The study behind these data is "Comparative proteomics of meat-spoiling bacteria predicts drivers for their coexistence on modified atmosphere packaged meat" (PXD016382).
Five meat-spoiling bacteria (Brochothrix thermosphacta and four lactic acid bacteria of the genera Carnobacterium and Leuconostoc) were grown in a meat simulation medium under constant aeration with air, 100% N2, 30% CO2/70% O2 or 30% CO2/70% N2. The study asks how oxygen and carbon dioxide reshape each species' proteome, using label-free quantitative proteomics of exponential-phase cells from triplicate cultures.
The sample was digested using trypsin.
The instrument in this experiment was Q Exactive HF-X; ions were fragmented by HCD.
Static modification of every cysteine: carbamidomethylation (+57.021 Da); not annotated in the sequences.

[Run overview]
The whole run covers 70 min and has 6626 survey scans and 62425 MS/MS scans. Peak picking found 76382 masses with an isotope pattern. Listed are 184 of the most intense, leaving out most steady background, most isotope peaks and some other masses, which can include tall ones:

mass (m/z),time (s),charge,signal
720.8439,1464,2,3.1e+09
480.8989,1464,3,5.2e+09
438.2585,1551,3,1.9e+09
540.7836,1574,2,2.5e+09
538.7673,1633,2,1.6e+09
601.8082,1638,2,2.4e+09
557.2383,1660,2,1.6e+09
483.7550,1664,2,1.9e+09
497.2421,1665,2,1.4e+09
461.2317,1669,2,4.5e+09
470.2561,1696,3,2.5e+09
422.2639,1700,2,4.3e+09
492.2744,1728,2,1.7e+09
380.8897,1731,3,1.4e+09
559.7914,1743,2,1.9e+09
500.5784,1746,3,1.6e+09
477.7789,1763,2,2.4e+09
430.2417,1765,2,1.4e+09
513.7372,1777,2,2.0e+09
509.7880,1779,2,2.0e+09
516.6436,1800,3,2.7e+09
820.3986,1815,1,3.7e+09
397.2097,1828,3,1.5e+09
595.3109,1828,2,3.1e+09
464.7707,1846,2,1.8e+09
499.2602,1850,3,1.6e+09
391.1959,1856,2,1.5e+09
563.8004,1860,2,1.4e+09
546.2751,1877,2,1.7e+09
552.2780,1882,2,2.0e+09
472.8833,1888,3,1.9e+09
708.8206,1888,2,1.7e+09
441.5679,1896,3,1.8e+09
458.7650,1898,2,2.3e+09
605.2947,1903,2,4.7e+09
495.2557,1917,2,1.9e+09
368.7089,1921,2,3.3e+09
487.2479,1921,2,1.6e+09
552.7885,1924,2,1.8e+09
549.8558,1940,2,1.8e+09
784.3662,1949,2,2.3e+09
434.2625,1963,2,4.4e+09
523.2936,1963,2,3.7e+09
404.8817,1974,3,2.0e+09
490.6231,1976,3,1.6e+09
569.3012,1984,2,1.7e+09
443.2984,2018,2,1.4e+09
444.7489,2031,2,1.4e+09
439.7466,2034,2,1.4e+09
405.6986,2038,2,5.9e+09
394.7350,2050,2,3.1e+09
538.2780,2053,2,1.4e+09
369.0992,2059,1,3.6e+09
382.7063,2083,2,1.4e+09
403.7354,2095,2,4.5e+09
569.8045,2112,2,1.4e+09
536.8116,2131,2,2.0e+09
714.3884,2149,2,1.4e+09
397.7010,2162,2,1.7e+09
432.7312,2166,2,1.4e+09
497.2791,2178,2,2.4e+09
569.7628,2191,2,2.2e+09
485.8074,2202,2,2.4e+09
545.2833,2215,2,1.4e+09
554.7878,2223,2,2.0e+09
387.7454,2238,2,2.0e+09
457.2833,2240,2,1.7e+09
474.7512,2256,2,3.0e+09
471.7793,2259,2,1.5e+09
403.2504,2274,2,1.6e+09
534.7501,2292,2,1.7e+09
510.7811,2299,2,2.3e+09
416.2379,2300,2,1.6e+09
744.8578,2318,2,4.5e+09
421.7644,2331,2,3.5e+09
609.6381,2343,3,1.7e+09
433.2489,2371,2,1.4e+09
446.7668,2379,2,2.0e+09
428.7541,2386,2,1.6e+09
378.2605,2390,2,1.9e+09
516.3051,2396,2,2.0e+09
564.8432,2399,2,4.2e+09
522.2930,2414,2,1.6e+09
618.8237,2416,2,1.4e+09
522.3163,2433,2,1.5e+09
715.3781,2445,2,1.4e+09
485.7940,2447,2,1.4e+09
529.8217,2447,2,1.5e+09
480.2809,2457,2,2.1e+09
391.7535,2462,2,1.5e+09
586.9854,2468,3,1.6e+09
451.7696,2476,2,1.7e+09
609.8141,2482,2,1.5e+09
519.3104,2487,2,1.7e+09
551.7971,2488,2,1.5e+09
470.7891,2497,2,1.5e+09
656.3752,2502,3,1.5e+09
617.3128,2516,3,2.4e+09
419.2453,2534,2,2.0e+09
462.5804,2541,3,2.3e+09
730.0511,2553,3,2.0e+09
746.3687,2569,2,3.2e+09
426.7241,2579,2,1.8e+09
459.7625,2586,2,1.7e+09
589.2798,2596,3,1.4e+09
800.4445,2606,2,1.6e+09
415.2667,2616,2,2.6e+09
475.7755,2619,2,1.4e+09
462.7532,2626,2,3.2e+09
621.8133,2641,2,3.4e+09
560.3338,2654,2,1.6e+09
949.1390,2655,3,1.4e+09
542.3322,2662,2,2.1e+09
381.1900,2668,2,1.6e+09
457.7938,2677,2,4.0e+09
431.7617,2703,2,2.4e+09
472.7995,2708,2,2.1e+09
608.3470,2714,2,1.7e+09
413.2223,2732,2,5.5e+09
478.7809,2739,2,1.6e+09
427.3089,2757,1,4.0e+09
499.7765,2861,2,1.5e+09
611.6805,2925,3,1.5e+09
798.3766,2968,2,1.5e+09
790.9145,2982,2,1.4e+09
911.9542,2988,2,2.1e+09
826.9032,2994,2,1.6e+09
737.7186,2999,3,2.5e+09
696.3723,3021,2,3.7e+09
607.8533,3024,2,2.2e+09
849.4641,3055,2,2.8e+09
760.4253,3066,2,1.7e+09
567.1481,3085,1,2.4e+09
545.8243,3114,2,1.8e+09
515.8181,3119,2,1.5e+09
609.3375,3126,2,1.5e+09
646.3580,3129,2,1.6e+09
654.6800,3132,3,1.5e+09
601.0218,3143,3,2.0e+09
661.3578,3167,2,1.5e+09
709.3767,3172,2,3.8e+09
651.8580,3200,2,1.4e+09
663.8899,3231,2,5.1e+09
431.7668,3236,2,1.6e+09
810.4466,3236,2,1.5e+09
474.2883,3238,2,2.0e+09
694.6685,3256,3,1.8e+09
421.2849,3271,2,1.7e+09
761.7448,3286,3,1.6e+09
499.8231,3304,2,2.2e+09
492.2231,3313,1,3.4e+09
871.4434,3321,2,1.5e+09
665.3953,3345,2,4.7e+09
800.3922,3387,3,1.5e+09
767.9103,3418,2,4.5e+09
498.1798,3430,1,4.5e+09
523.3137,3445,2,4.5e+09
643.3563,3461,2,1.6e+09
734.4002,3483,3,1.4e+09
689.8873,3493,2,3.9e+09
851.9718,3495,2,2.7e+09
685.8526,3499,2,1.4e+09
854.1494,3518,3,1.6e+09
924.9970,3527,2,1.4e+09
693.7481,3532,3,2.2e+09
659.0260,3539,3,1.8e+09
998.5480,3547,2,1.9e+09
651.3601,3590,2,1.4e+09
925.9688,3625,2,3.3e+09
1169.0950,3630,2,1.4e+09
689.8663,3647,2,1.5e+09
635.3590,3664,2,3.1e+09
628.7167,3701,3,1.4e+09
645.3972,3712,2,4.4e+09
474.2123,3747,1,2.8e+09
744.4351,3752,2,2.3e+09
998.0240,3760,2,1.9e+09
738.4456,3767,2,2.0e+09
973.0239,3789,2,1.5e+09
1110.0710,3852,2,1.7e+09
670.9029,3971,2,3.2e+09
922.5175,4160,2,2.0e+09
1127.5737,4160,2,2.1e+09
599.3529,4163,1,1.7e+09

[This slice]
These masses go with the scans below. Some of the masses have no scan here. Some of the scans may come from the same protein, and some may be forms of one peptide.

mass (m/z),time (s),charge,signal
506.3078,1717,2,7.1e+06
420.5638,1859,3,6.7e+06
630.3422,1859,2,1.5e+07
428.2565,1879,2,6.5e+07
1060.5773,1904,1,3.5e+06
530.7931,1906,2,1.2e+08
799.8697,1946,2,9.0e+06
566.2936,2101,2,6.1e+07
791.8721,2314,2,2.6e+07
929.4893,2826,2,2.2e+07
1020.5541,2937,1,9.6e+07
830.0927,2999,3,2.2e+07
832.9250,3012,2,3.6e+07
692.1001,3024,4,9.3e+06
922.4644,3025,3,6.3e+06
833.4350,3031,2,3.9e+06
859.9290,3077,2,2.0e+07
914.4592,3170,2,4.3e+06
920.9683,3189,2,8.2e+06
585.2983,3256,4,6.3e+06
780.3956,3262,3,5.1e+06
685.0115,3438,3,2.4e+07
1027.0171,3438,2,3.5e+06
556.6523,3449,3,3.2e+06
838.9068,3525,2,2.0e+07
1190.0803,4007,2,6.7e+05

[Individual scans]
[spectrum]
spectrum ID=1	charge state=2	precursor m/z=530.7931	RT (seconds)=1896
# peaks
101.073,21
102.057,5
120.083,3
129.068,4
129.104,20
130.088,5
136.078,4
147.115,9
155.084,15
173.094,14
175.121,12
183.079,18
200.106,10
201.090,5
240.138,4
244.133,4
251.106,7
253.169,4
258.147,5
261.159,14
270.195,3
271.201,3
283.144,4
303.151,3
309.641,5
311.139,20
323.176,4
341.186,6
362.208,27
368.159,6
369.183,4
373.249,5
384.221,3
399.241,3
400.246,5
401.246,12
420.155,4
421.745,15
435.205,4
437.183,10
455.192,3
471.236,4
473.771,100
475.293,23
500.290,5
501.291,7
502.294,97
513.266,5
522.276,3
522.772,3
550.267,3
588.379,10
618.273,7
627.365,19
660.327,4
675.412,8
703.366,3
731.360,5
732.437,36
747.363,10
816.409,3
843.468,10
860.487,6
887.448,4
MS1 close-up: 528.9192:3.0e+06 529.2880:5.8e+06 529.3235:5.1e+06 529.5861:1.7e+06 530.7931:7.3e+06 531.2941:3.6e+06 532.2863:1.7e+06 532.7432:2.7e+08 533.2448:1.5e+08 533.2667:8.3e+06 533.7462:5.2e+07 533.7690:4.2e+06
Peptide: EAQGSILTNK
Conf.: near certain
Peaks accounted for: 101.073 is imm(Q) | 102.057 is a1 | 129.104 is y1-18 | 130.088 is y1-17 | 147.115 is y1 | 173.094 is a2 | 183.079 is b2-18 | 201.090 is b2 | 240.138 is internal-GSI-18 | 244.133 is y2-17 | 258.147 is internal-GSI | 261.159 is y2 | 311.139 is b3-18 | 362.208 is y3 | 368.159 is b4-18 | 421.745 is y8-18(2+) | 455.192 is b5-18 | 475.293 is y4 | 522.276 is p-17(2+) | 588.379 is y5 | 675.412 is y6 | 732.437 is y7 | 843.468 is y8-17 | 860.487 is y8

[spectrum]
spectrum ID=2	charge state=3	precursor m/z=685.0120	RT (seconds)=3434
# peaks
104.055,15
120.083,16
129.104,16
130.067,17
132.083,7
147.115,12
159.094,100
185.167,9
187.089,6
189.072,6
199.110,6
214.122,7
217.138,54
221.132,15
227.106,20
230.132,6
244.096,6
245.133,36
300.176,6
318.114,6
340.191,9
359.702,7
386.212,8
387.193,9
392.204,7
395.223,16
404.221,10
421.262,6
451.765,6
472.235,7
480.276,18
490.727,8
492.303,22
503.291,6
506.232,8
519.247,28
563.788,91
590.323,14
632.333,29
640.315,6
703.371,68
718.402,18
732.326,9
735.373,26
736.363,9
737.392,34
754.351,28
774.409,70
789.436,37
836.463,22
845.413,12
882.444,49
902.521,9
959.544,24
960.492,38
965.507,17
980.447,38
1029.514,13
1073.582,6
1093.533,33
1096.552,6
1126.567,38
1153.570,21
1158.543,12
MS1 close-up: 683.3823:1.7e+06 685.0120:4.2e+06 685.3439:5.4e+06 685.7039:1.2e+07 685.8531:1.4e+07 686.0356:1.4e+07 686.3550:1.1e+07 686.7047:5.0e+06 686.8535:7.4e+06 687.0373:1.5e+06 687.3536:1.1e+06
Peptide: TFKDFDPELWAAIDQEK
Conf.: near certain
Peaks accounted for: 120.083 is imm(F) | 129.104 is y1-18 | 147.115 is y1 | 159.094 is imm(W) | 199.110 is internal-PE-28 | 221.132 is a2 | 227.106 is internal-PE | 244.096 is internal-DQ | 300.176 is internal-LW | 340.191 is internal-PEL | 386.212 is y3-18 | 387.193 is y3-17 | 404.221 is y3 | 472.235 is y8-17(2+) | 490.727 is b8(2+) | 506.232 is internal-KDFD | 519.247 is y4 | 632.333 is y5 | 640.315 is b10(2+) | 703.371 is y6 | 754.351 is b6 | 774.409 is y7 | 960.492 is y8 | 980.447 is b8 | 1073.582 is y9 | 1093.533 is b9

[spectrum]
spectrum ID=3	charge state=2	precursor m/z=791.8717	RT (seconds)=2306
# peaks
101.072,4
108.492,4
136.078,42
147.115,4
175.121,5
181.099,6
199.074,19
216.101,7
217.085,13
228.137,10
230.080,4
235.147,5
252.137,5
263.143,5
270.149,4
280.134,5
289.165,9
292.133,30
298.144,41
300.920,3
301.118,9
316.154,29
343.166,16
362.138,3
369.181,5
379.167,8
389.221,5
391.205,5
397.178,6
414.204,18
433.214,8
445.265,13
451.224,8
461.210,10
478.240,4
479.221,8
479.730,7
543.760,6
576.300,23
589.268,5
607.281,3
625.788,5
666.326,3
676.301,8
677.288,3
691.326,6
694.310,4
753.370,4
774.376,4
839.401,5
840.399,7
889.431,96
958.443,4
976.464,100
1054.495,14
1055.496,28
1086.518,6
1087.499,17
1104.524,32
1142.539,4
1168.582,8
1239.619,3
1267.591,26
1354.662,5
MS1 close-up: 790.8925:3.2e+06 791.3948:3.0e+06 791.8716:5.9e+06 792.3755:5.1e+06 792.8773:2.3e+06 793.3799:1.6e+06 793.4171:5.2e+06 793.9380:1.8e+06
Peptide: ESVYQSPTDMGVNR
Conf.: near certain
Peaks accounted for: 101.072 is imm(Q) | 136.078 is imm(Y) | 175.121 is y1 | 199.074 is b2-18 | 216.101 is internal-QS | 217.085 is b2 | 235.147 is internal-VY-28 | 263.143 is internal-VY | 289.165 is y2 | 292.133 is internal-YQ | 298.144 is b3-18 | 316.154 is b3 | 379.167 is internal-YQS | 391.205 is internal-VYQ | 451.224 is a4 | 461.210 is b4-18 | 479.221 is b4 | 479.730 is y9-18(2+) | 543.760 is y10-18(2+) | 576.300 is y5 | 589.268 is b5-18 | 607.281 is b5 | 625.788 is y11-17(2+) | 676.301 is b6-18 | 677.288 is b6-17 | 691.326 is y6 | 694.310 is b6 | 889.431 is y8 | 976.464 is y9 | 1086.518 is y10-18 | 1087.499 is y10-17 | 1104.524 is y10 | 1267.591 is y11
Likely also present: LNDAISQSSFENQK, charge 2, m/z 790.89; its peaks: 147.115 is y1 | 228.137 is b2 | 343.166 is b3 | 389.221 is y3 | 414.204 is b4 | 839.401 is y7 | 1054.495 is y9

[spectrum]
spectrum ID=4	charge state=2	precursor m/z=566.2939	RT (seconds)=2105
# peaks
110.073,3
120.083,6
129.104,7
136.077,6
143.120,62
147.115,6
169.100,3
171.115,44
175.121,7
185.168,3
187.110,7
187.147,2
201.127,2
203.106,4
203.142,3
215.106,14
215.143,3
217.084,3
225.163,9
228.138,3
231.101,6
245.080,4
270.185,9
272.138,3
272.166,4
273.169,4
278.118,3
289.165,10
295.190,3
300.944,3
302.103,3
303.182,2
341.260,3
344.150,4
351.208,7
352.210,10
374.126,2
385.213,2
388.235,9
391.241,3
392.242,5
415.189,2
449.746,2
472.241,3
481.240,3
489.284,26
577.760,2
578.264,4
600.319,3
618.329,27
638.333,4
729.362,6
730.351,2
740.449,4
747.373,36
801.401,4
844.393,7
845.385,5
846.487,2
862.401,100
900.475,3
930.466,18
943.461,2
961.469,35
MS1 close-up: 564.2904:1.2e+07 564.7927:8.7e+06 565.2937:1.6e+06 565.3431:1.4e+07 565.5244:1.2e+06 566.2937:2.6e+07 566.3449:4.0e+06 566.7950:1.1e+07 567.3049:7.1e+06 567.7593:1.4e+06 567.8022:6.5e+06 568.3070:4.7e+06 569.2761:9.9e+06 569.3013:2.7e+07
Peptide: GLVDEETVNR
Conf.: near certain
Peaks accounted for: 143.120 is a2 | 171.115 is b2 | 175.121 is y1 | 187.110 is internal-VD-28 | 201.127 is internal-TV | 203.106 is internal-ET-28 | 215.106 is internal-VD | 217.084 is internal-DE-28 | 231.101 is internal-ET | 245.080 is internal-DE | 270.185 is b3 | 272.138 is y2-17 | 289.165 is y2 | 344.150 is internal-VDE | 374.126 is internal-DEE | 385.213 is b4 | 388.235 is y3 | 481.240 is y8(2+) | 489.284 is y4 | 600.319 is y5-18 | 618.329 is y5 | 729.362 is y6-18 | 730.351 is y6-17 | 747.373 is y6 | 844.393 is y7-18 | 862.401 is y7 | 943.461 is y8-18 | 961.469 is y8

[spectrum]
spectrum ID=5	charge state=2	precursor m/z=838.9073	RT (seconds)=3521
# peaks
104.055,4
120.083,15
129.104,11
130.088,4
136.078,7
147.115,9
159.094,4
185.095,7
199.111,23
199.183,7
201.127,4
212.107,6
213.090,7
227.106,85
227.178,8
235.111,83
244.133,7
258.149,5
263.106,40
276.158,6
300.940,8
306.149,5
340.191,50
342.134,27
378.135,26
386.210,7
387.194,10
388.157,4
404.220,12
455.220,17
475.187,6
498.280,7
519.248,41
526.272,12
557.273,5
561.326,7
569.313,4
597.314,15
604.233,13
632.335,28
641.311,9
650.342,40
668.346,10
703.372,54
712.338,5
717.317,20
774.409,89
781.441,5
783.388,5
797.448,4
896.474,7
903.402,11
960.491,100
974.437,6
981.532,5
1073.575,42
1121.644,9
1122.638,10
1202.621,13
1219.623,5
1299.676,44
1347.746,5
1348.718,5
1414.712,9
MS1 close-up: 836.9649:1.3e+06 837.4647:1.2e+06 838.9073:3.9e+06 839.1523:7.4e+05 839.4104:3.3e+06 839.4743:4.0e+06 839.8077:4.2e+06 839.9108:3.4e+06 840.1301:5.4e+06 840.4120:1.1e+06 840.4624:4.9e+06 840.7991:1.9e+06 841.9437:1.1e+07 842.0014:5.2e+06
Relative to scan 2, this peptide measures about 376.21 Da lighter. The peaks in common include scan 2's y1, y3, y4, y5, y6, y7, y8 and y9. Moved by the same mass: scan 2's b6 to 378.135 (b3 here), b8 to 604.233 (b5 here), b9 to 717.317 (b6 here).
Peptide: DFDPELWAAIDQEK
Conf.: near certain
Peaks accounted for: 120.083 is imm(F) | 129.104 is y1-18 | 130.088 is y1-17 | 147.115 is y1 | 159.094 is imm(W) | 185.095 is internal-DP-28 | 199.111 is internal-PE-28 | 213.090 is internal-DP | 227.106 is internal-PE | 235.111 is a2 | 258.149 is y2-18 | 263.106 is b2 | 276.158 is y2 | 340.191 is internal-PEL | 342.134 is internal-DPE | 378.135 is b3 | 386.210 is y3-18 | 387.194 is y3-17 | 404.220 is y3 | 455.220 is internal-DPEL | 475.187 is b4 | 519.248 is y4 | 526.272 is internal-PELW | 597.314 is internal-PELWA | 604.233 is b5 | 632.335 is y5 | 650.342 is y11(2+) | 668.346 is internal-PELWAA | 703.372 is y6 | 717.317 is b6 | 774.409 is y7 | 903.402 is b7 | 960.491 is y8 | 974.437 is b8 | 1073.575 is y9 | 1202.621 is y10 | 1299.676 is y11 | 1414.712 is y12

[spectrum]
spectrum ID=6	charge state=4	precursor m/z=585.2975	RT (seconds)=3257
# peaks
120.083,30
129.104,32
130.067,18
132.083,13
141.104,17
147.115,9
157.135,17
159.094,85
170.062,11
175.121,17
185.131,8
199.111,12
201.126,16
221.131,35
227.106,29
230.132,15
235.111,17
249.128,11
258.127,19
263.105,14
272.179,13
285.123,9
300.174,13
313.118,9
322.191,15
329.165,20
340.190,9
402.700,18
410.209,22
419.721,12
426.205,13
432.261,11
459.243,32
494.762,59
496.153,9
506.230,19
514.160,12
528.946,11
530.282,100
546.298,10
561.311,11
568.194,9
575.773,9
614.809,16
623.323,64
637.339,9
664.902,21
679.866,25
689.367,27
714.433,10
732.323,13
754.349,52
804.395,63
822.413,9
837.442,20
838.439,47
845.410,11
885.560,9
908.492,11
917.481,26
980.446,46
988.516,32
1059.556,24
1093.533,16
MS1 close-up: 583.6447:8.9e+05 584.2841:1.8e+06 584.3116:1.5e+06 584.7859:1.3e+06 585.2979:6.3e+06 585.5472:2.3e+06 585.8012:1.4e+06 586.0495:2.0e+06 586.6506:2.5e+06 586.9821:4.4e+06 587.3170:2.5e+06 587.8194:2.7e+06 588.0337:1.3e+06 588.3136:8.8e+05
Compared with scan 2, the neutral mass is about 285.15 Da heavier. Shared peaks include scan 2's b6, b8 and b9. Shifted by that mass: that scan's y1 to 432.261 (y3 here), y3 to 689.367 (y5 here), y4 to 804.395 (y6 here), y5 to 917.481 (y7 here), y6 to 988.516 (y8 here).
Peptide: TFKDFDPELWAAIDQEKER
Conf.: near certain
Peaks accounted for: 120.083 is imm(F) | 157.135 is internal-AI-28 | 159.094 is imm(W) | 175.121 is y1 | 185.131 is internal-AI | 199.111 is internal-PE-28 | 221.131 is a2 | 227.106 is internal-PE | 230.132 is internal-WA-28 | 235.111 is internal-DF-28 | 249.128 is b2 | 258.127 is internal-WA | 263.105 is internal-DF | 272.179 is internal-LW-28 | 300.174 is internal-LW | 329.165 is internal-WAA | 340.190 is internal-PEL | 402.700 is y6(2+) | 426.205 is b7(2+) | 432.261 is y3 | 459.243 is y7(2+) | 494.762 is y8(2+) | 506.230 is internal-KDFD | 528.946 is y13(3+) | 530.282 is y9(2+) | 561.311 is y4 | 614.809 is y10-17(2+) | 623.323 is y10(2+) | 679.866 is y11(2+) | 689.367 is y5 | 754.349 is b6 | 804.395 is y6 | 917.481 is y7 | 980.446 is b8 | 988.516 is y8 | 1059.556 is y9 | 1093.533 is b9

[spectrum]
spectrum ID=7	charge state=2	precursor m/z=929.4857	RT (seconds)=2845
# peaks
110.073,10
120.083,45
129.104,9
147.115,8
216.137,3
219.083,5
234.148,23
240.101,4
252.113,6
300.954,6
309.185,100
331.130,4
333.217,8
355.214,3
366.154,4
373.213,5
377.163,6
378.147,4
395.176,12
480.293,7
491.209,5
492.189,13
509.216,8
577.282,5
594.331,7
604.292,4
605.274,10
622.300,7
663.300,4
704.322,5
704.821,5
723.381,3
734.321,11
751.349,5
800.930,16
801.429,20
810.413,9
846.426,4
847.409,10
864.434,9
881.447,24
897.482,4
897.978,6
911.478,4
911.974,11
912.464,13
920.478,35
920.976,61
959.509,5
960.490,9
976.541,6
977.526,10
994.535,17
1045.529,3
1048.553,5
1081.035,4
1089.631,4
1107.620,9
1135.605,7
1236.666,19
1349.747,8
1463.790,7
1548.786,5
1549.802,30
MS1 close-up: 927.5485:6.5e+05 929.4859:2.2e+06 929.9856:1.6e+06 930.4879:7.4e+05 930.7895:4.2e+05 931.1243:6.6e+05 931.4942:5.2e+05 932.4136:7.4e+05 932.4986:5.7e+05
Peptide: QEHNIELIASENFVSK
Conf.: near certain
Peaks accounted for: 110.073 is imm(H) | 120.083 is imm(F) | 129.104 is y1-18 | 147.115 is y1 | 216.137 is y2-18 | 234.148 is y2 | 240.101 is b2-18 | 252.113 is internal-HN | 331.130 is internal-SEN | 333.217 is y3 | 377.163 is b3-18 | 378.147 is b3-17 | 395.176 is b3 | 480.293 is y4 | 491.209 is b4-18 | 492.189 is b4-17 | 509.216 is b4 | 594.331 is y5 | 604.292 is b5-18 | 605.274 is b5-17 | 622.300 is b5 | 723.381 is y6 | 734.321 is b6-17 | 751.349 is b6 | 800.930 is y14(2+) | 801.429 is y14(2+) iso1 | 810.413 is y7 | 846.426 is b7-18 | 847.409 is b7-17 | 864.434 is b7 | 881.447 is y8 | 920.478 is p-18(2+) | 920.976 is p-17(2+) | 959.509 is b8-18 | 960.490 is b8-17 | 977.526 is b8 | 994.535 is y9 | 1048.553 is b9 | 1107.620 is y10 | 1236.666 is y11 | 1349.747 is y12 | 1463.790 is y13

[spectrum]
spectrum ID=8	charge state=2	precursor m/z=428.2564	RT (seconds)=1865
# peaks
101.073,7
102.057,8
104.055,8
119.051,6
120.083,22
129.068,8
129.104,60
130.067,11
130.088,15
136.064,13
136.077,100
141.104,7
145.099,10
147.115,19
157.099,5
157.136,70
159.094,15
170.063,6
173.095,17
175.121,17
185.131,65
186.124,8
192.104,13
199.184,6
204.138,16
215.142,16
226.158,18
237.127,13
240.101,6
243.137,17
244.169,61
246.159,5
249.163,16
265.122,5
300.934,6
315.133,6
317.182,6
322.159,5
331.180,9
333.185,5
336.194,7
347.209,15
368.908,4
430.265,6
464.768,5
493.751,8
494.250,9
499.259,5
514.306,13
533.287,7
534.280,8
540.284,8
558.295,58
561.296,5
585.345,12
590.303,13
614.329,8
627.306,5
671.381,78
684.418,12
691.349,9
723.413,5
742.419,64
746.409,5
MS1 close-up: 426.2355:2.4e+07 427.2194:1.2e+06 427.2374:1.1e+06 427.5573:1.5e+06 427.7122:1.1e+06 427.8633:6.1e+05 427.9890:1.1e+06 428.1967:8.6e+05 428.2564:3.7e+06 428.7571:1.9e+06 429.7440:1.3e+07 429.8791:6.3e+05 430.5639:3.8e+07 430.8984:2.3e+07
Peptide: IAIEGQPK
Conf.: very likely
Peaks accounted for: 101.073 is imm(Q) | 102.057 is imm(E) | 129.104 is y1-18 | 130.088 is y1-17 | 147.115 is y1 | 157.136 is a2 | 185.131 is b2 | 215.142 is internal-IE-28 | 226.158 is y2-18 | 243.137 is internal-IE | 244.169 is y2 | 315.133 is internal-EGQ | 336.194 is y6(2+) | 540.284 is y5-18 | 558.295 is y5 | 671.381 is y6 | 742.419 is y7

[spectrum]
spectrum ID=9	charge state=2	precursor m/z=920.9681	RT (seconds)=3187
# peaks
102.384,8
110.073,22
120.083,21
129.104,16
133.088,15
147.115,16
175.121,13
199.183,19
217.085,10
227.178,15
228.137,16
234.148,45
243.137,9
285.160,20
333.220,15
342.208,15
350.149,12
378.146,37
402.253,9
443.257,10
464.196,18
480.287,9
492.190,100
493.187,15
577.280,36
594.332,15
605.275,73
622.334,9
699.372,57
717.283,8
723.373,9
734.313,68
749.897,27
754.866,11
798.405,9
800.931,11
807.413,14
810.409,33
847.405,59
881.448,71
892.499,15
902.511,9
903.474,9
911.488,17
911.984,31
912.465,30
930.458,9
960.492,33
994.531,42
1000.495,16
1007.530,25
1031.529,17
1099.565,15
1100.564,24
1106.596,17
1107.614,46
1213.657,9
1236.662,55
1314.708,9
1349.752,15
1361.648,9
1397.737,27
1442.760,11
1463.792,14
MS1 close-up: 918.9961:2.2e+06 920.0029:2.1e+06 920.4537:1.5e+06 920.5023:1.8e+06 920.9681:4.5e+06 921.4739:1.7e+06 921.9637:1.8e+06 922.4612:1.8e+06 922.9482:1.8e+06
Relative to scan 7, this peptide measures about 17.04 Da lighter. Recurring here: that scan's y7, y8, y9, y10, y11, y12, y13 and y14(2+). Shifted by that mass: scan 7's b3 to 378.146, b4 to 492.190, b5 to 605.275, b6 to 734.313, b7 to 847.405.
Peptide: (pyro)-QEHNIELIASENFVSK
Conf.: near certain
Peaks accounted for: 110.073 is imm(H) | 120.083 is imm(F) | 129.104 is y1-18 | 147.115 is y1 | 199.183 is internal-LI-28 | 217.085 is internal-SE | 227.178 is internal-LI | 228.137 is internal-NI | 234.148 is y2 | 243.137 is internal-IE | 333.220 is y3 | 350.149 is a3 | 378.146 is b3 | 464.196 is a4 | 480.287 is y4 | 492.190 is b4 | 577.280 is a5 | 594.332 is y5 | 605.275 is b5 | 723.373 is y6 | 734.313 is b6 | 754.866 is b13(2+) | 800.931 is y14(2+) | 810.409 is y7 | 847.405 is b7 | 881.448 is y8 | 960.492 is b8 | 994.531 is y9 | 1031.529 is b9 | 1107.614 is y10 | 1236.662 is y11 | 1349.752 is y12 | 1361.648 is b12 | 1463.792 is y13

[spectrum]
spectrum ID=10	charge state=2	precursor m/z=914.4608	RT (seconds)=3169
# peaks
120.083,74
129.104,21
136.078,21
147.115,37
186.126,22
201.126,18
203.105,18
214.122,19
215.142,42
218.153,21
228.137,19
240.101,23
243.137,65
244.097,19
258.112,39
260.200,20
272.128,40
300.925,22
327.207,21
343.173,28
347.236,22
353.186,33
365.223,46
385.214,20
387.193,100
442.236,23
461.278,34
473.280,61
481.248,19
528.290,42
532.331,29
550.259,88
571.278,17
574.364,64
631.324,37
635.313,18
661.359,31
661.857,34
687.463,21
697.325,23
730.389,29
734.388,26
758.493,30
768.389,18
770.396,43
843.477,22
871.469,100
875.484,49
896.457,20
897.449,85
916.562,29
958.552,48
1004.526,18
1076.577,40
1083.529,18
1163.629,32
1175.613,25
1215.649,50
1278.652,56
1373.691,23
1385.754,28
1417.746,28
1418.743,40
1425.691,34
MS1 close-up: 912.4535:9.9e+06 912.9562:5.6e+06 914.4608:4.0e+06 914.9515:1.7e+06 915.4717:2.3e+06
Peptide: TTSLM(ox)DSCSAAILNSLK
Conf.: near certain
Peaks accounted for: 129.104 is y1-18 | 147.115 is y1 | 203.105 is b2 | 260.200 is y2 | 272.128 is b3-18 | 347.236 is y3 | 385.214 is b4-18 | 461.278 is y4 | 550.259 is b5 | 574.364 is y5 | 758.493 is y7 | 916.562 is y9 | 1163.629 is y11 | 1278.652 is y12 | 1425.691 is y13

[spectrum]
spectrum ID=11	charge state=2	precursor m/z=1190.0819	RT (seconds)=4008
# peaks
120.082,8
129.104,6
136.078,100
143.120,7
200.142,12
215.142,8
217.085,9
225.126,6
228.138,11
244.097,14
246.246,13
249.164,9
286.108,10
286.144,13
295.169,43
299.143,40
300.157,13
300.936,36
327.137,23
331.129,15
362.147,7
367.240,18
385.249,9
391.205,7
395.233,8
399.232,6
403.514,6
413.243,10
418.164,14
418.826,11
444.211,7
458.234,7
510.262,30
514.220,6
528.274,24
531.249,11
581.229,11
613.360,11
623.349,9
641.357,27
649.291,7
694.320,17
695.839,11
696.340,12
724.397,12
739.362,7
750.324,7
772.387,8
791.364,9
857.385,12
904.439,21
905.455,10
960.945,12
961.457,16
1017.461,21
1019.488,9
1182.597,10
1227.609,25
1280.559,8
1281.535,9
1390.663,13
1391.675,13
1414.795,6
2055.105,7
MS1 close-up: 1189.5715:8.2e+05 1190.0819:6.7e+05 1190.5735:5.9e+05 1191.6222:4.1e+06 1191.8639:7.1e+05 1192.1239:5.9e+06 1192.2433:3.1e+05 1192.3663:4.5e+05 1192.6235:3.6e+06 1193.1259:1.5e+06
Peptide: ELGIDITCDPIYSSENLYYI as its M+1 isotope
Conf.: very likely
Peaks accounted for: 136.078 is imm(Y) | 215.142 is a2 | 225.126 is b2-18 | 286.144 is internal-GID | 295.169 is y2 | 300.157 is b3 | 331.129 is internal-SEN | 385.249 is a4 | 391.205 is internal-NLY | 395.233 is b4-18 | 413.243 is b4 | 418.164 is internal-SSEN | 444.211 is internal-SENL | 458.234 is y3 | 510.262 is b5-18 | 528.274 is b5 | 613.360 is a6 | 623.349 is b6-18 | 641.357 is b6 | 724.397 is b7-18 | 1017.461 is b9 | 1227.609 is b11 | 1390.663 is b12 | 1391.675 is b12 iso1

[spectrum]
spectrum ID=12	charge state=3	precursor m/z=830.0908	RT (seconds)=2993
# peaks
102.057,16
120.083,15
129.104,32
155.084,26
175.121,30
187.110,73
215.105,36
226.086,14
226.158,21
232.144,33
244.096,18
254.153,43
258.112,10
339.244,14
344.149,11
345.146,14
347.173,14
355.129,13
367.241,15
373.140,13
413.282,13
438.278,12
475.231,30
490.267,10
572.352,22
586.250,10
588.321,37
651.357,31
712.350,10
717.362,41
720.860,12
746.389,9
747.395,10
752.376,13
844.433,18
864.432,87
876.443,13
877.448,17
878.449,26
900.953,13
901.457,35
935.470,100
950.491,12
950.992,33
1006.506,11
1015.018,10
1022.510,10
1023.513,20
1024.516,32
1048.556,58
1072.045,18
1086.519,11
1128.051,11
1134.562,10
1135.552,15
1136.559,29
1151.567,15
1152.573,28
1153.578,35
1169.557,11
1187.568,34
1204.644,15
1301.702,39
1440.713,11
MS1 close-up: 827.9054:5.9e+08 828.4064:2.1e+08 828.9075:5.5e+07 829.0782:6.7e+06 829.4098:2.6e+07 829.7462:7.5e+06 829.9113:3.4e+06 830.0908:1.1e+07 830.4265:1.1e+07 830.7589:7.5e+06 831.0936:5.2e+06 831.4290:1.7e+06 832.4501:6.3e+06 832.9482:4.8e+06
Peptide: LKEQNETNETPGVIAFELQDGR
Conf.: near certain
Peaks accounted for: 102.057 is imm(E) | 120.083 is imm(F) | 155.084 is internal-PG | 175.121 is y1 | 226.086 is internal-NE-18 | 232.144 is y2 | 244.096 is internal-NE | 254.153 is internal-PGV | 258.112 is internal-EQ | 345.146 is internal-NET | 347.173 is y3 | 367.241 is internal-PGVI | 438.278 is internal-PGVIA | 475.231 is y4 | 588.321 is y5 | 651.357 is y12(2+) | 712.350 is b13-17(2+) | 717.362 is y6 | 720.860 is b13(2+) | 864.432 is y7 | 877.448 is b16-18(2+) | 935.470 is y8 | 1048.556 is y9 | 1086.519 is b9 | 1169.557 is b10-18 | 1187.568 is b10 | 1204.644 is y11 | 1301.702 is y12 | 1440.713 is b13

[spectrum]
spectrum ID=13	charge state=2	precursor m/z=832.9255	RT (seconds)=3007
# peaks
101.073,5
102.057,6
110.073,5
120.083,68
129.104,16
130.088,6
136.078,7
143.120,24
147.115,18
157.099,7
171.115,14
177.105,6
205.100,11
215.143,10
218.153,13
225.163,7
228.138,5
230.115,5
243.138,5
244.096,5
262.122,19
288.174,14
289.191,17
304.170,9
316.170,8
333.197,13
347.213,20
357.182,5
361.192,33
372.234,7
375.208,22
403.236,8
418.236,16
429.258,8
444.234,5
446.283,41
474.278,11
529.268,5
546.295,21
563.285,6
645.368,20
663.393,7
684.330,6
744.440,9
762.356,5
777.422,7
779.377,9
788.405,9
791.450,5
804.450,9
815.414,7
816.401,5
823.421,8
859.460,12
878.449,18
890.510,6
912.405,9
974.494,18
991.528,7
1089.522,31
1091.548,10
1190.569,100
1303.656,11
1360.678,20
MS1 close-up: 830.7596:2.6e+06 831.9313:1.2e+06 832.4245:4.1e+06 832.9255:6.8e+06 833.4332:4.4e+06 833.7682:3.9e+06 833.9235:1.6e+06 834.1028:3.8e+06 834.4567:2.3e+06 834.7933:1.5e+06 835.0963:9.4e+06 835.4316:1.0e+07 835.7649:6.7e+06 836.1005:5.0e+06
Peptide: VGFGITDDDVVQEAAK as its M+1 isotope
Conf.: near certain
Peaks accounted for: 101.073 is imm(Q) | 102.057 is imm(E) | 120.083 is imm(F) | 129.104 is a2 | 130.088 is y1-17 | 143.120 is internal-GI-28 | 147.115 is y1 | 157.099 is b2 | 171.115 is internal-GI | 177.105 is internal-GF-28 | 205.100 is internal-GF | 215.143 is internal-IT | 218.153 is y2 | 228.138 is internal-VQ | 262.122 is internal-GFG | 289.191 is y3 | 304.170 is b3 | 333.197 is a4 | 357.182 is internal-VQE | 361.192 is b4 | 375.208 is internal-GFGI | 418.236 is y4 | 446.283 is a5 | 474.278 is b5 | 529.268 is y5-17 | 546.295 is y5 | 645.368 is y6 | 744.440 is y7 | 823.421 is p-18(2+) | 859.460 is y8 | 974.494 is y9 | 1089.522 is y10 | 1190.569 is y11 | 1303.656 is y12 | 1360.678 is y13

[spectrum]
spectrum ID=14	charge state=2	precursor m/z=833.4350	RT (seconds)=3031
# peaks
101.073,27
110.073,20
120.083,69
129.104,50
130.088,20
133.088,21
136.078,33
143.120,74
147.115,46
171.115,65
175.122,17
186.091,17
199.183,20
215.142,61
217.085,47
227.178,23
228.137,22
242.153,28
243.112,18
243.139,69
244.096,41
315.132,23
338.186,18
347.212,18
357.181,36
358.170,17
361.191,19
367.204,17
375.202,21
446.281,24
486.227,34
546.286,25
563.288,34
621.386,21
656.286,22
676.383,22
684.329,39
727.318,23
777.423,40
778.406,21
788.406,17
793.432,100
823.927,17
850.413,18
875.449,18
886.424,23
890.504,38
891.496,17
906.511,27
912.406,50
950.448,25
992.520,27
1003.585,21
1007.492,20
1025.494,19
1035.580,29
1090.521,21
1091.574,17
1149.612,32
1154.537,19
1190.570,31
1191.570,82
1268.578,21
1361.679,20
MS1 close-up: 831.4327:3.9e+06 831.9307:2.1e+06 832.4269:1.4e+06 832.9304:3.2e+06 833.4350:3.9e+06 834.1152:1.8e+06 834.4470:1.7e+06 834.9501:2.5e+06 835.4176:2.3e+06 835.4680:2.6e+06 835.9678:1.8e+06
Peptide: VGFGITDDDVVQEAAK as its M+2 isotope
Conf.: toss-up
Peaks accounted for: 120.083 is imm(F) | 129.104 is a2 | 130.088 is y1-17 | 147.115 is y1 | 361.191 is b4 | 546.286 is y5 | 1190.570 is y11 | 1191.570 is y11 iso1

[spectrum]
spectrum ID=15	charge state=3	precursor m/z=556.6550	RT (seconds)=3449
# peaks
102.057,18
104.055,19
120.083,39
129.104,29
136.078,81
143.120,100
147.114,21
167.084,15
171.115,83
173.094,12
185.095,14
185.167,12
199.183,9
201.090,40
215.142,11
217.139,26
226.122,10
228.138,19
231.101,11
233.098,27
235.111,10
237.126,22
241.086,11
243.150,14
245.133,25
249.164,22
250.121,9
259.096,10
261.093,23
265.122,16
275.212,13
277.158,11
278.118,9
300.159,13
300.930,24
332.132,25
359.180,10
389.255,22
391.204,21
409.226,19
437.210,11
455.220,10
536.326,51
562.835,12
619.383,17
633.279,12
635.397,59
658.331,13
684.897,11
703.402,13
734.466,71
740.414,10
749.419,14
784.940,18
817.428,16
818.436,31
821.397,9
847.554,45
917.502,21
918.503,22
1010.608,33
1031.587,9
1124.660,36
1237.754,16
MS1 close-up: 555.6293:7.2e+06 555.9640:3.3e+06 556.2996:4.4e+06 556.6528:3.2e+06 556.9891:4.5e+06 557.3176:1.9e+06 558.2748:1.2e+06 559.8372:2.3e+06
Peptide: VAEMLNYLVVFNKK
Conf.: near certain
Peaks accounted for: 102.057 is imm(E) | 104.055 is imm(M) | 120.083 is imm(F) | 129.104 is y1-18 | 136.078 is imm(Y) | 143.120 is a2 | 147.114 is y1 | 171.115 is b2 | 173.094 is internal-AE-28 | 201.090 is internal-AE | 217.139 is internal-ML-28 | 228.138 is internal-LN | 233.098 is internal-EM-28 | 243.150 is internal-NK | 245.133 is internal-ML | 249.164 is internal-YL-28 | 250.121 is internal-NY-28 | 261.093 is internal-EM | 275.212 is y2 | 277.158 is internal-YL | 278.118 is internal-NY | 300.159 is b3 | 332.132 is internal-AEM | 359.180 is internal-MLN | 389.255 is y3 | 391.204 is internal-LNY | 536.326 is y4 | 562.835 is y9(2+) | 619.383 is y10(2+) | 635.397 is y5 | 658.331 is b6 | 684.897 is y11(2+) | 734.466 is y6 | 740.414 is y12-18(2+) | 749.419 is y12(2+) | 784.940 is y13(2+) | 821.397 is b7 | 847.554 is y7 | 1010.608 is y8 | 1124.660 is y9 | 1237.754 is y10

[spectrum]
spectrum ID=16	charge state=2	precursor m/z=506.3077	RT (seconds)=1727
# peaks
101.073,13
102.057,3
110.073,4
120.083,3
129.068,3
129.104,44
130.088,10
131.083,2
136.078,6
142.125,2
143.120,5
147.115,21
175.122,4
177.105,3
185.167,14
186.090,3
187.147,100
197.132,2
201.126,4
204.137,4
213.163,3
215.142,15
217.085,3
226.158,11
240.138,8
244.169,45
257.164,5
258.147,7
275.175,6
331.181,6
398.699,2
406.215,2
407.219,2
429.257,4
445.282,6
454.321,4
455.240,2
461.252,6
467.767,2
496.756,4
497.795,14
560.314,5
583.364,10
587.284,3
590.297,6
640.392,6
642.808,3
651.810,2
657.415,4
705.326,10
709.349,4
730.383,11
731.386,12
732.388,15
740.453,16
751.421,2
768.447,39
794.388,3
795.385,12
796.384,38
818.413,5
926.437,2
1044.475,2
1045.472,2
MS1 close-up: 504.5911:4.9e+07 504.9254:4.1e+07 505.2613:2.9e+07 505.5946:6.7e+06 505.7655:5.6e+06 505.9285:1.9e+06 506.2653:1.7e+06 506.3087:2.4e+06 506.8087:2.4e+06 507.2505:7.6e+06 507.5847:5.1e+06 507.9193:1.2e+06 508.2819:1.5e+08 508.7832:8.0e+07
Peptide: RIAIEGQPK
Conf.: near certain
Peaks accounted for: 101.073 is imm(Q) | 102.057 is imm(E) | 129.104 is y1-18 | 130.088 is y1-17 | 147.115 is y1 | 226.158 is y2-18 | 244.169 is y2 | 454.321 is b4 | 497.795 is p-17(2+) | 583.364 is b5 | 640.392 is b6 | 740.453 is a7 | 751.421 is b7-17 | 768.447 is b7
Likely also present: QKMDAQLDESQAR, charge 3, m/z 507.25; its peaks: 175.122 is y1 | 257.164 is b2 | 461.252 is y4 | 590.297 is y5 | 705.326 is y6 | 818.413 is y7

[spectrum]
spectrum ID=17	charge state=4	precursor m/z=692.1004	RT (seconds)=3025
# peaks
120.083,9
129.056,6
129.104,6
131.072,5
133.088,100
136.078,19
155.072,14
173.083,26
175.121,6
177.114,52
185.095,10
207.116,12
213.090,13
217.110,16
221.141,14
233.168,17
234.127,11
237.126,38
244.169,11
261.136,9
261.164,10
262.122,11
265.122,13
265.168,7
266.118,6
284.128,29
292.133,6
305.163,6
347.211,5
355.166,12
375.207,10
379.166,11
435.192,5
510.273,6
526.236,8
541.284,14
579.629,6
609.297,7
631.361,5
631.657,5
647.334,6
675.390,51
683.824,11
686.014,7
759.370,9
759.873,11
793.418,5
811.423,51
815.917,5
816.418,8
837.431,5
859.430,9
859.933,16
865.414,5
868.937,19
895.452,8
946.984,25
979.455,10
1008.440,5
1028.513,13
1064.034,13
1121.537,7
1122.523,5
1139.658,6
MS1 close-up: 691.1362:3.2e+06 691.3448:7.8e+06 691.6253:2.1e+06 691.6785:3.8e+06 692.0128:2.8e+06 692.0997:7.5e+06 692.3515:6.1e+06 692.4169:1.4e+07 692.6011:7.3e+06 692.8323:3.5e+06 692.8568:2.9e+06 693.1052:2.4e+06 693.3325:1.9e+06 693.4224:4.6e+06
Peptide: TYNFIAYGVDPTTEKIDYDEVRR
Conf.: very likely
Peaks accounted for: 120.083 is imm(F) | 136.078 is imm(Y) | 175.121 is y1 | 237.126 is a2 | 265.122 is b2 | 292.133 is internal-AYG | 375.207 is internal-NFI | 379.166 is b3 | 435.192 is internal-YGVD | 526.236 is b4 | 541.284 is y13(3+) | 579.629 is y14(3+) | 631.657 is y16(3+) | 686.014 is y17(3+) | 811.423 is y13(2+) | 837.431 is y6 | 859.933 is y14-18(2+) | 868.937 is y14(2+) | 946.984 is y16(2+) | 1028.513 is y17(2+) | 1064.034 is y18(2+)

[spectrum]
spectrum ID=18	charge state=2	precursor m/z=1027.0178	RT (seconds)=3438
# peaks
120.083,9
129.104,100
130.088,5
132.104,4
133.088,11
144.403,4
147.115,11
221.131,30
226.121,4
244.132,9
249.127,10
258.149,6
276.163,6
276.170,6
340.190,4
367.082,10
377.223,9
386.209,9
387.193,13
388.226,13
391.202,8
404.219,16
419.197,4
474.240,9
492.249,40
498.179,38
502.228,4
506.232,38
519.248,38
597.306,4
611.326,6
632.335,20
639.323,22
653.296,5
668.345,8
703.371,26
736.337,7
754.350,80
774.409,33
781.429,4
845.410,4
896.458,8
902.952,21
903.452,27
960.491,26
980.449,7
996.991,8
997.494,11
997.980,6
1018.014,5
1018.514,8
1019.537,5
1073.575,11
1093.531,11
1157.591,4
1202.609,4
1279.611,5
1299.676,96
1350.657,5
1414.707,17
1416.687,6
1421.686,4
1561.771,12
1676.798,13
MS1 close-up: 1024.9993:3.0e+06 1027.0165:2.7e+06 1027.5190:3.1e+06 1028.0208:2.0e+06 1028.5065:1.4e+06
Same neutral mass as scan 2, in a different charge state and at about the same time. Shared peaks include that scan's y1, y3, y4, y5, y6, y7, y8 and y9.
Peptide: TFKDFDPELWAAIDQEK
Conf.: near certain
Peaks accounted for: 120.083 is imm(F) | 129.104 is y1-18 | 130.088 is y1-17 | 147.115 is y1 | 221.131 is a2 | 244.132 is internal-KD | 249.127 is b2 | 258.149 is y2-18 | 340.190 is internal-PEL | 377.223 is b3 | 386.209 is y3-18 | 387.193 is y3-17 | 391.202 is internal-FKD | 404.219 is y3 | 474.240 is b4-18 | 492.249 is b4 | 506.232 is internal-KDFD | 519.248 is y4 | 597.306 is internal-PELWA | 611.326 is a5 | 632.335 is y5 | 639.323 is b5 | 668.345 is internal-PELWAA | 703.371 is y6 | 736.337 is b6-18 | 754.350 is b6 | 774.409 is y7 | 902.952 is y15(2+) | 903.452 is y15(2+) iso1 | 960.491 is y8 | 980.449 is b8 | 1018.014 is p-18(2+) | 1018.514 is p-18(2+) iso1 | 1073.575 is y9 | 1093.531 is b9 | 1279.611 is b10 | 1299.676 is y11 | 1350.657 is b11 | 1414.707 is y12 | 1421.686 is b12 | 1561.771 is y13 | 1676.798 is y14

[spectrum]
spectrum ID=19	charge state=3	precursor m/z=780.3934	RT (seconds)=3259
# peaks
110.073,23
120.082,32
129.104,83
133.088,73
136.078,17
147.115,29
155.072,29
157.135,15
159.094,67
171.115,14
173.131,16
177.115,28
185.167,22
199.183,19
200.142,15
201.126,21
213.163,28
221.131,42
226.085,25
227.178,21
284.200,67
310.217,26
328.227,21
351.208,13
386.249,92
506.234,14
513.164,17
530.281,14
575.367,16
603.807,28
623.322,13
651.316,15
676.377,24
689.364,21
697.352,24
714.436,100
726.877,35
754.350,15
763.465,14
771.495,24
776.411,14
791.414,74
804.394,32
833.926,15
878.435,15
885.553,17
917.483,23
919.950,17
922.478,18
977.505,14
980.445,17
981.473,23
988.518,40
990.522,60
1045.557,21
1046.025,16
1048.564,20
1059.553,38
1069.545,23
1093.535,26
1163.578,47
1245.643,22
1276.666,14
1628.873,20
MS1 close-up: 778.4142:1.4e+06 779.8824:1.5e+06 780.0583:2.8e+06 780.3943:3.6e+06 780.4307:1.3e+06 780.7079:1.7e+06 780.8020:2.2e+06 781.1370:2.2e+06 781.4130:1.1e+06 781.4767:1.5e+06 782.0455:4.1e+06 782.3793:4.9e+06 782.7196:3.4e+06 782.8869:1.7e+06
Peptide: TFKDFDPELWAAIDQEKER as its M+1 isotope
Conf.: near certain
Peaks accounted for: 120.082 is imm(F) | 159.094 is imm(W) | 221.131 is a2 | 506.234 is internal-KDFD | 530.281 is y9(2+) | 623.322 is y10(2+) | 689.364 is y5 | 697.352 is y17(3+) | 754.350 is b6 | 804.394 is y6 | 917.483 is y7 | 980.445 is b8 | 981.473 is y16(2+) | 988.518 is y8 | 1059.553 is y9 | 1093.535 is b9 | 1245.643 is y10

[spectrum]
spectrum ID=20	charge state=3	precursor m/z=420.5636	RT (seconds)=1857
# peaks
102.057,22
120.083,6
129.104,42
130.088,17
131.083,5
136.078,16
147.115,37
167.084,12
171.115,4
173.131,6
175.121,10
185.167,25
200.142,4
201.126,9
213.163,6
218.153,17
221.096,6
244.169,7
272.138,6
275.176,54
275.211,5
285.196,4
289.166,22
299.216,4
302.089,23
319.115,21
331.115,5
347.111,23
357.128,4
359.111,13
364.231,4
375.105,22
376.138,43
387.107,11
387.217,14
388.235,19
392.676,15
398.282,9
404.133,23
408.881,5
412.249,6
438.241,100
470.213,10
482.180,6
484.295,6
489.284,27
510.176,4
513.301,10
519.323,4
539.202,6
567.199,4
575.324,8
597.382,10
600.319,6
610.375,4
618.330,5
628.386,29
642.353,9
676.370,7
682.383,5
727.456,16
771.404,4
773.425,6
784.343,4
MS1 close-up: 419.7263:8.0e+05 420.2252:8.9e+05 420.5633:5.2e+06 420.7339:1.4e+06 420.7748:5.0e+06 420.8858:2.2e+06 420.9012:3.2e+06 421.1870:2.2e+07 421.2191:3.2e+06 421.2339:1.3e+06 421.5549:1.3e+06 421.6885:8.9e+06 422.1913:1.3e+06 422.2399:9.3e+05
Peptide: no peptide assigned

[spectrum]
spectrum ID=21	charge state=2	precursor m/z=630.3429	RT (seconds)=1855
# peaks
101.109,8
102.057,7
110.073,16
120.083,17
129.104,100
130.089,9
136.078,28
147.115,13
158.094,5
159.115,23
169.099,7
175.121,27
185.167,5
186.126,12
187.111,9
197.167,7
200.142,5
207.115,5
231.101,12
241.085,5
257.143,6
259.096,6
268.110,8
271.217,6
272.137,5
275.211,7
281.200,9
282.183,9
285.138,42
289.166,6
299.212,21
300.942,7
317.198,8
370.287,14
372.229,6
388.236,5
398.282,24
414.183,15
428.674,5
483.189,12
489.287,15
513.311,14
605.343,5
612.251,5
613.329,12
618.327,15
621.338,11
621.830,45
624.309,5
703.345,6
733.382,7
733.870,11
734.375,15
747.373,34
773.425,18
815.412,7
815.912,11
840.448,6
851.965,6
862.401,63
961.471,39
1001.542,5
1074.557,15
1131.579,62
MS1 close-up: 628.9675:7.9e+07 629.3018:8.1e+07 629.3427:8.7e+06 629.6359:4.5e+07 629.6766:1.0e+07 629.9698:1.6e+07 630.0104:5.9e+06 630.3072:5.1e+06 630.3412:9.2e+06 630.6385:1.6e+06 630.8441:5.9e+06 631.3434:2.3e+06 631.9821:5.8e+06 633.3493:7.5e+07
Compared with scan 4, the neutral mass is about 128.10 Da heavier. Recurring here: scan 4's y1, y2, y3, y4, y5, y6, y7 and y8. Moved by the same mass: that scan's b2 to 299.212 (b3 here), b3 to 398.282 (b4 here), b4 to 513.311 (b5 here).
Peptide: KGLVDEETVNR
Conf.: near certain
Peaks accounted for: 101.109 is a1 | 102.057 is imm(E) | 158.094 is y1-17 | 169.099 is b2-17 | 175.121 is y1 | 186.126 is b2 | 231.101 is internal-ET | 241.085 is internal-EE-18 | 259.096 is internal-EE | 271.217 is a3 | 272.137 is y2-17 | 281.200 is b3-18 | 282.183 is b3-17 | 289.166 is y2 | 299.212 is b3 | 370.287 is a4 | 388.236 is y3 | 398.282 is b4 | 489.287 is y4 | 513.311 is b5 | 618.327 is y5 | 621.338 is p-18(2+) | 621.830 is p-17(2+) | 747.373 is y6 | 862.401 is y7 | 961.471 is y8 | 1074.557 is y9 | 1131.579 is y10

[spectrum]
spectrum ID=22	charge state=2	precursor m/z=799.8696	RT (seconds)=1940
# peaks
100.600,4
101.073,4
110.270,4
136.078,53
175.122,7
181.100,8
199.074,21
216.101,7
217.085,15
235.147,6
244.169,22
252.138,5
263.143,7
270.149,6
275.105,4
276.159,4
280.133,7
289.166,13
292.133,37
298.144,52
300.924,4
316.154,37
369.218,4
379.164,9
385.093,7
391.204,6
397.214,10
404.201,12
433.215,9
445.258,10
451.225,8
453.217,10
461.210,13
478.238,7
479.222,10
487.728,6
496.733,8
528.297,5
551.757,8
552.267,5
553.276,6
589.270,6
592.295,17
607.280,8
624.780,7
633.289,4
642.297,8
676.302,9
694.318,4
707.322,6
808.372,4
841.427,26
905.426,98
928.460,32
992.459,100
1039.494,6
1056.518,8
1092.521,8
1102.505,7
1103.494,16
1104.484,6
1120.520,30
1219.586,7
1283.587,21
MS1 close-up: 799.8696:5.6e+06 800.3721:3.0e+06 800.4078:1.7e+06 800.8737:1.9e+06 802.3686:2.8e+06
Against scan 3, the neutral mass is about 16.00 Da heavier. Shared peaks include that scan's b2, b3, b4, b5, b6, y1 and y2. Moved by the same mass: that scan's y5 to 592.295, y6 to 707.322, y8 to 905.426, y9 to 992.459, y10 to 1120.520.
Peptide: ESVYQSPTDM(ox)GVNR
Conf.: near certain
Peaks accounted for: 101.073 is imm(Q) | 136.078 is imm(Y) | 175.122 is y1 | 199.074 is b2-18 | 216.101 is internal-QS | 217.085 is b2 | 235.147 is internal-VY-28 | 263.143 is internal-VY | 289.166 is y2 | 292.133 is internal-YQ | 298.144 is b3-18 | 316.154 is b3 | 379.164 is internal-YQS | 391.204 is internal-VYQ | 445.258 is y4 | 451.225 is a4 | 453.217 is y8(2+) | 461.210 is b4-18 | 478.238 is internal-SVYQ | 479.222 is b4 | 487.728 is y9-18(2+) | 496.733 is y9(2+) | 528.297 is y5-64 | 551.757 is y10-18(2+) | 589.270 is b5-18 | 592.295 is y5 | 607.280 is b5 | 633.289 is y11-18(2+) | 642.297 is y11(2+) | 676.302 is b6-18 | 694.318 is b6 | 707.322 is y6 | 808.372 is y7 | 841.427 is y8-64 | 905.426 is y8 | 928.460 is y9-64 | 992.459 is y9 | 1056.518 is y10-64 | 1102.505 is y10-18 | 1103.494 is y10-17 | 1120.520 is y10 | 1219.586 is y11-64 | 1283.587 is y11

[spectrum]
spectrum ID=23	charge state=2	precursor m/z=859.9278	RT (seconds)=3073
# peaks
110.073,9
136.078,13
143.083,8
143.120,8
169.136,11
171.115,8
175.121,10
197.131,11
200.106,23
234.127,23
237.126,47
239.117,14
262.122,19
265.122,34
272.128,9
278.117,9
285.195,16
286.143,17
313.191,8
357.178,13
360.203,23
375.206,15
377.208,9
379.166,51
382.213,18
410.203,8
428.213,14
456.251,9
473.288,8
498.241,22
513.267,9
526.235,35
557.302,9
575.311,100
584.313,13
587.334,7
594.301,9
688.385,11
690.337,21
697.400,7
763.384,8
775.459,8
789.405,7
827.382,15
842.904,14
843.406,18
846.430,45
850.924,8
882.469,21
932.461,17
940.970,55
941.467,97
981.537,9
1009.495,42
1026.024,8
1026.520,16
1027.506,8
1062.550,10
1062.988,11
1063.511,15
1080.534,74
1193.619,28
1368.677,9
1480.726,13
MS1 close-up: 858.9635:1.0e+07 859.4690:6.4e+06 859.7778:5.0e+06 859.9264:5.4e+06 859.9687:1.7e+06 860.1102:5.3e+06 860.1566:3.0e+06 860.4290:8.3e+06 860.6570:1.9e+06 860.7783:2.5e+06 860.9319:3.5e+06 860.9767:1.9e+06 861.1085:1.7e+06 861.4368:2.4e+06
Against scan 17, the neutral mass is about 1046.53 Da lighter. Shared peaks include scan 17's b2, b3 and b4.
Peptide: TYNFIAYGVDPTTEK
Conf.: near certain
Peaks accounted for: 136.078 is imm(Y) | 234.127 is internal-NF-28 | 237.126 is a2 | 262.122 is internal-NF | 265.122 is b2 | 272.128 is internal-GVD | 278.117 is internal-YN | 375.206 is internal-NFI | 377.208 is y3 | 379.166 is b3 | 498.241 is a4 | 526.235 is b4 | 557.302 is y5-18 | 575.311 is y5 | 690.337 is y6 | 789.405 is y7 | 846.430 is y8 | 850.924 is p-18(2+) | 1009.495 is y9 | 1063.511 is y10-17 | 1080.534 is y10 | 1193.619 is y11

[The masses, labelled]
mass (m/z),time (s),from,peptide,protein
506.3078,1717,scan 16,RIAIEGQPK,glyA
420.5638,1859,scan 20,unknown,-
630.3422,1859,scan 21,KGLVDEETVNR,DUF1846 domain-containing protein (A0AAW9JT05)
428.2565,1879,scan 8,IAIEGQPK,glyA
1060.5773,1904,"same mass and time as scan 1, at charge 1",EAQGSILTNK,glyA
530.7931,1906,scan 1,EAQGSILTNK,glyA
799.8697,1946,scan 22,ESVYQSPTDM(ox)GVNR,DUF1846 domain-containing protein (A0AAW9JT05)
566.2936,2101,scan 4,GLVDEETVNR,DUF1846 domain-containing protein (A0AAW9JT05)
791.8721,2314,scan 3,ESVYQSPTDMGVNR,DUF1846 domain-containing protein (A0AAW9JT05)
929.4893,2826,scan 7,QEHNIELIASENFVSK,glyA
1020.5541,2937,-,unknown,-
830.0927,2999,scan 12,LKEQNETNETPGVIAFELQDGR,DUF1846 domain-containing protein (A0AAW9JT05)
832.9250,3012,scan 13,VGFGITDDDVVQEAAK as its M+1 isotope,DUF1846 domain-containing protein (A0AAW9JT05)
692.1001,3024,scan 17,TYNFIAYGVDPTTEKIDYDEVRR,glyA
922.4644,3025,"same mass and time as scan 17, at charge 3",TYNFIAYGVDPTTEKIDYDEVRR,glyA
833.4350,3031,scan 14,VGFGITDDDVVQEAAK as its M+2 isotope (only a guess),"DUF1846 domain-containing protein (A0AAW9JT05), if the peptide is right"
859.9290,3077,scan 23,TYNFIAYGVDPTTEK,glyA
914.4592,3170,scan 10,TTSLM(ox)DSCSAAILNSLK,DUF1846 domain-containing protein (A0AAW9JT05)
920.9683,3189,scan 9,(pyro)-QEHNIELIASENFVSK,glyA
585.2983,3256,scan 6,TFKDFDPELWAAIDQEKER,glyA
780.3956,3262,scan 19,TFKDFDPELWAAIDQEKER as its M+1 isotope,glyA
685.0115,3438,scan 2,TFKDFDPELWAAIDQEK,glyA
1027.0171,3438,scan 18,TFKDFDPELWAAIDQEK,glyA
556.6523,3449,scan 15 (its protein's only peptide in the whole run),VAEMLNYLVVFNKK,QueT transporter family protein (A0AAW9K5M8) (rests on one peptide)
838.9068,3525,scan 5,DFDPELWAAIDQEK,glyA
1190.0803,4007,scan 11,ELGIDITCDPIYSSENLYYI as its M+1 isotope,DUF1846 domain-containing protein (A0AAW9JT05)

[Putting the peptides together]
- Scans 1, 2, 5, 6, 7, 8, 9, 16, 17, 18, 19 and 23: 9 peptides of Serine hydroxymethyltransferase (glyA, A0AAW9JP78). These scans cover residues 2-36, 40-49 and 134-164 of its 413 residues.
- Scans 3, 4, 10, 11, 12, 13, 21 and 22: 7 peptides of DUF1846 domain-containing protein (RAK27_14905, A0AAW9JT05). These scans cover residues 272-301, 317-327, 355-376, 382-398 and 483-502 of its 502 residues. Scan 14 may belong here too.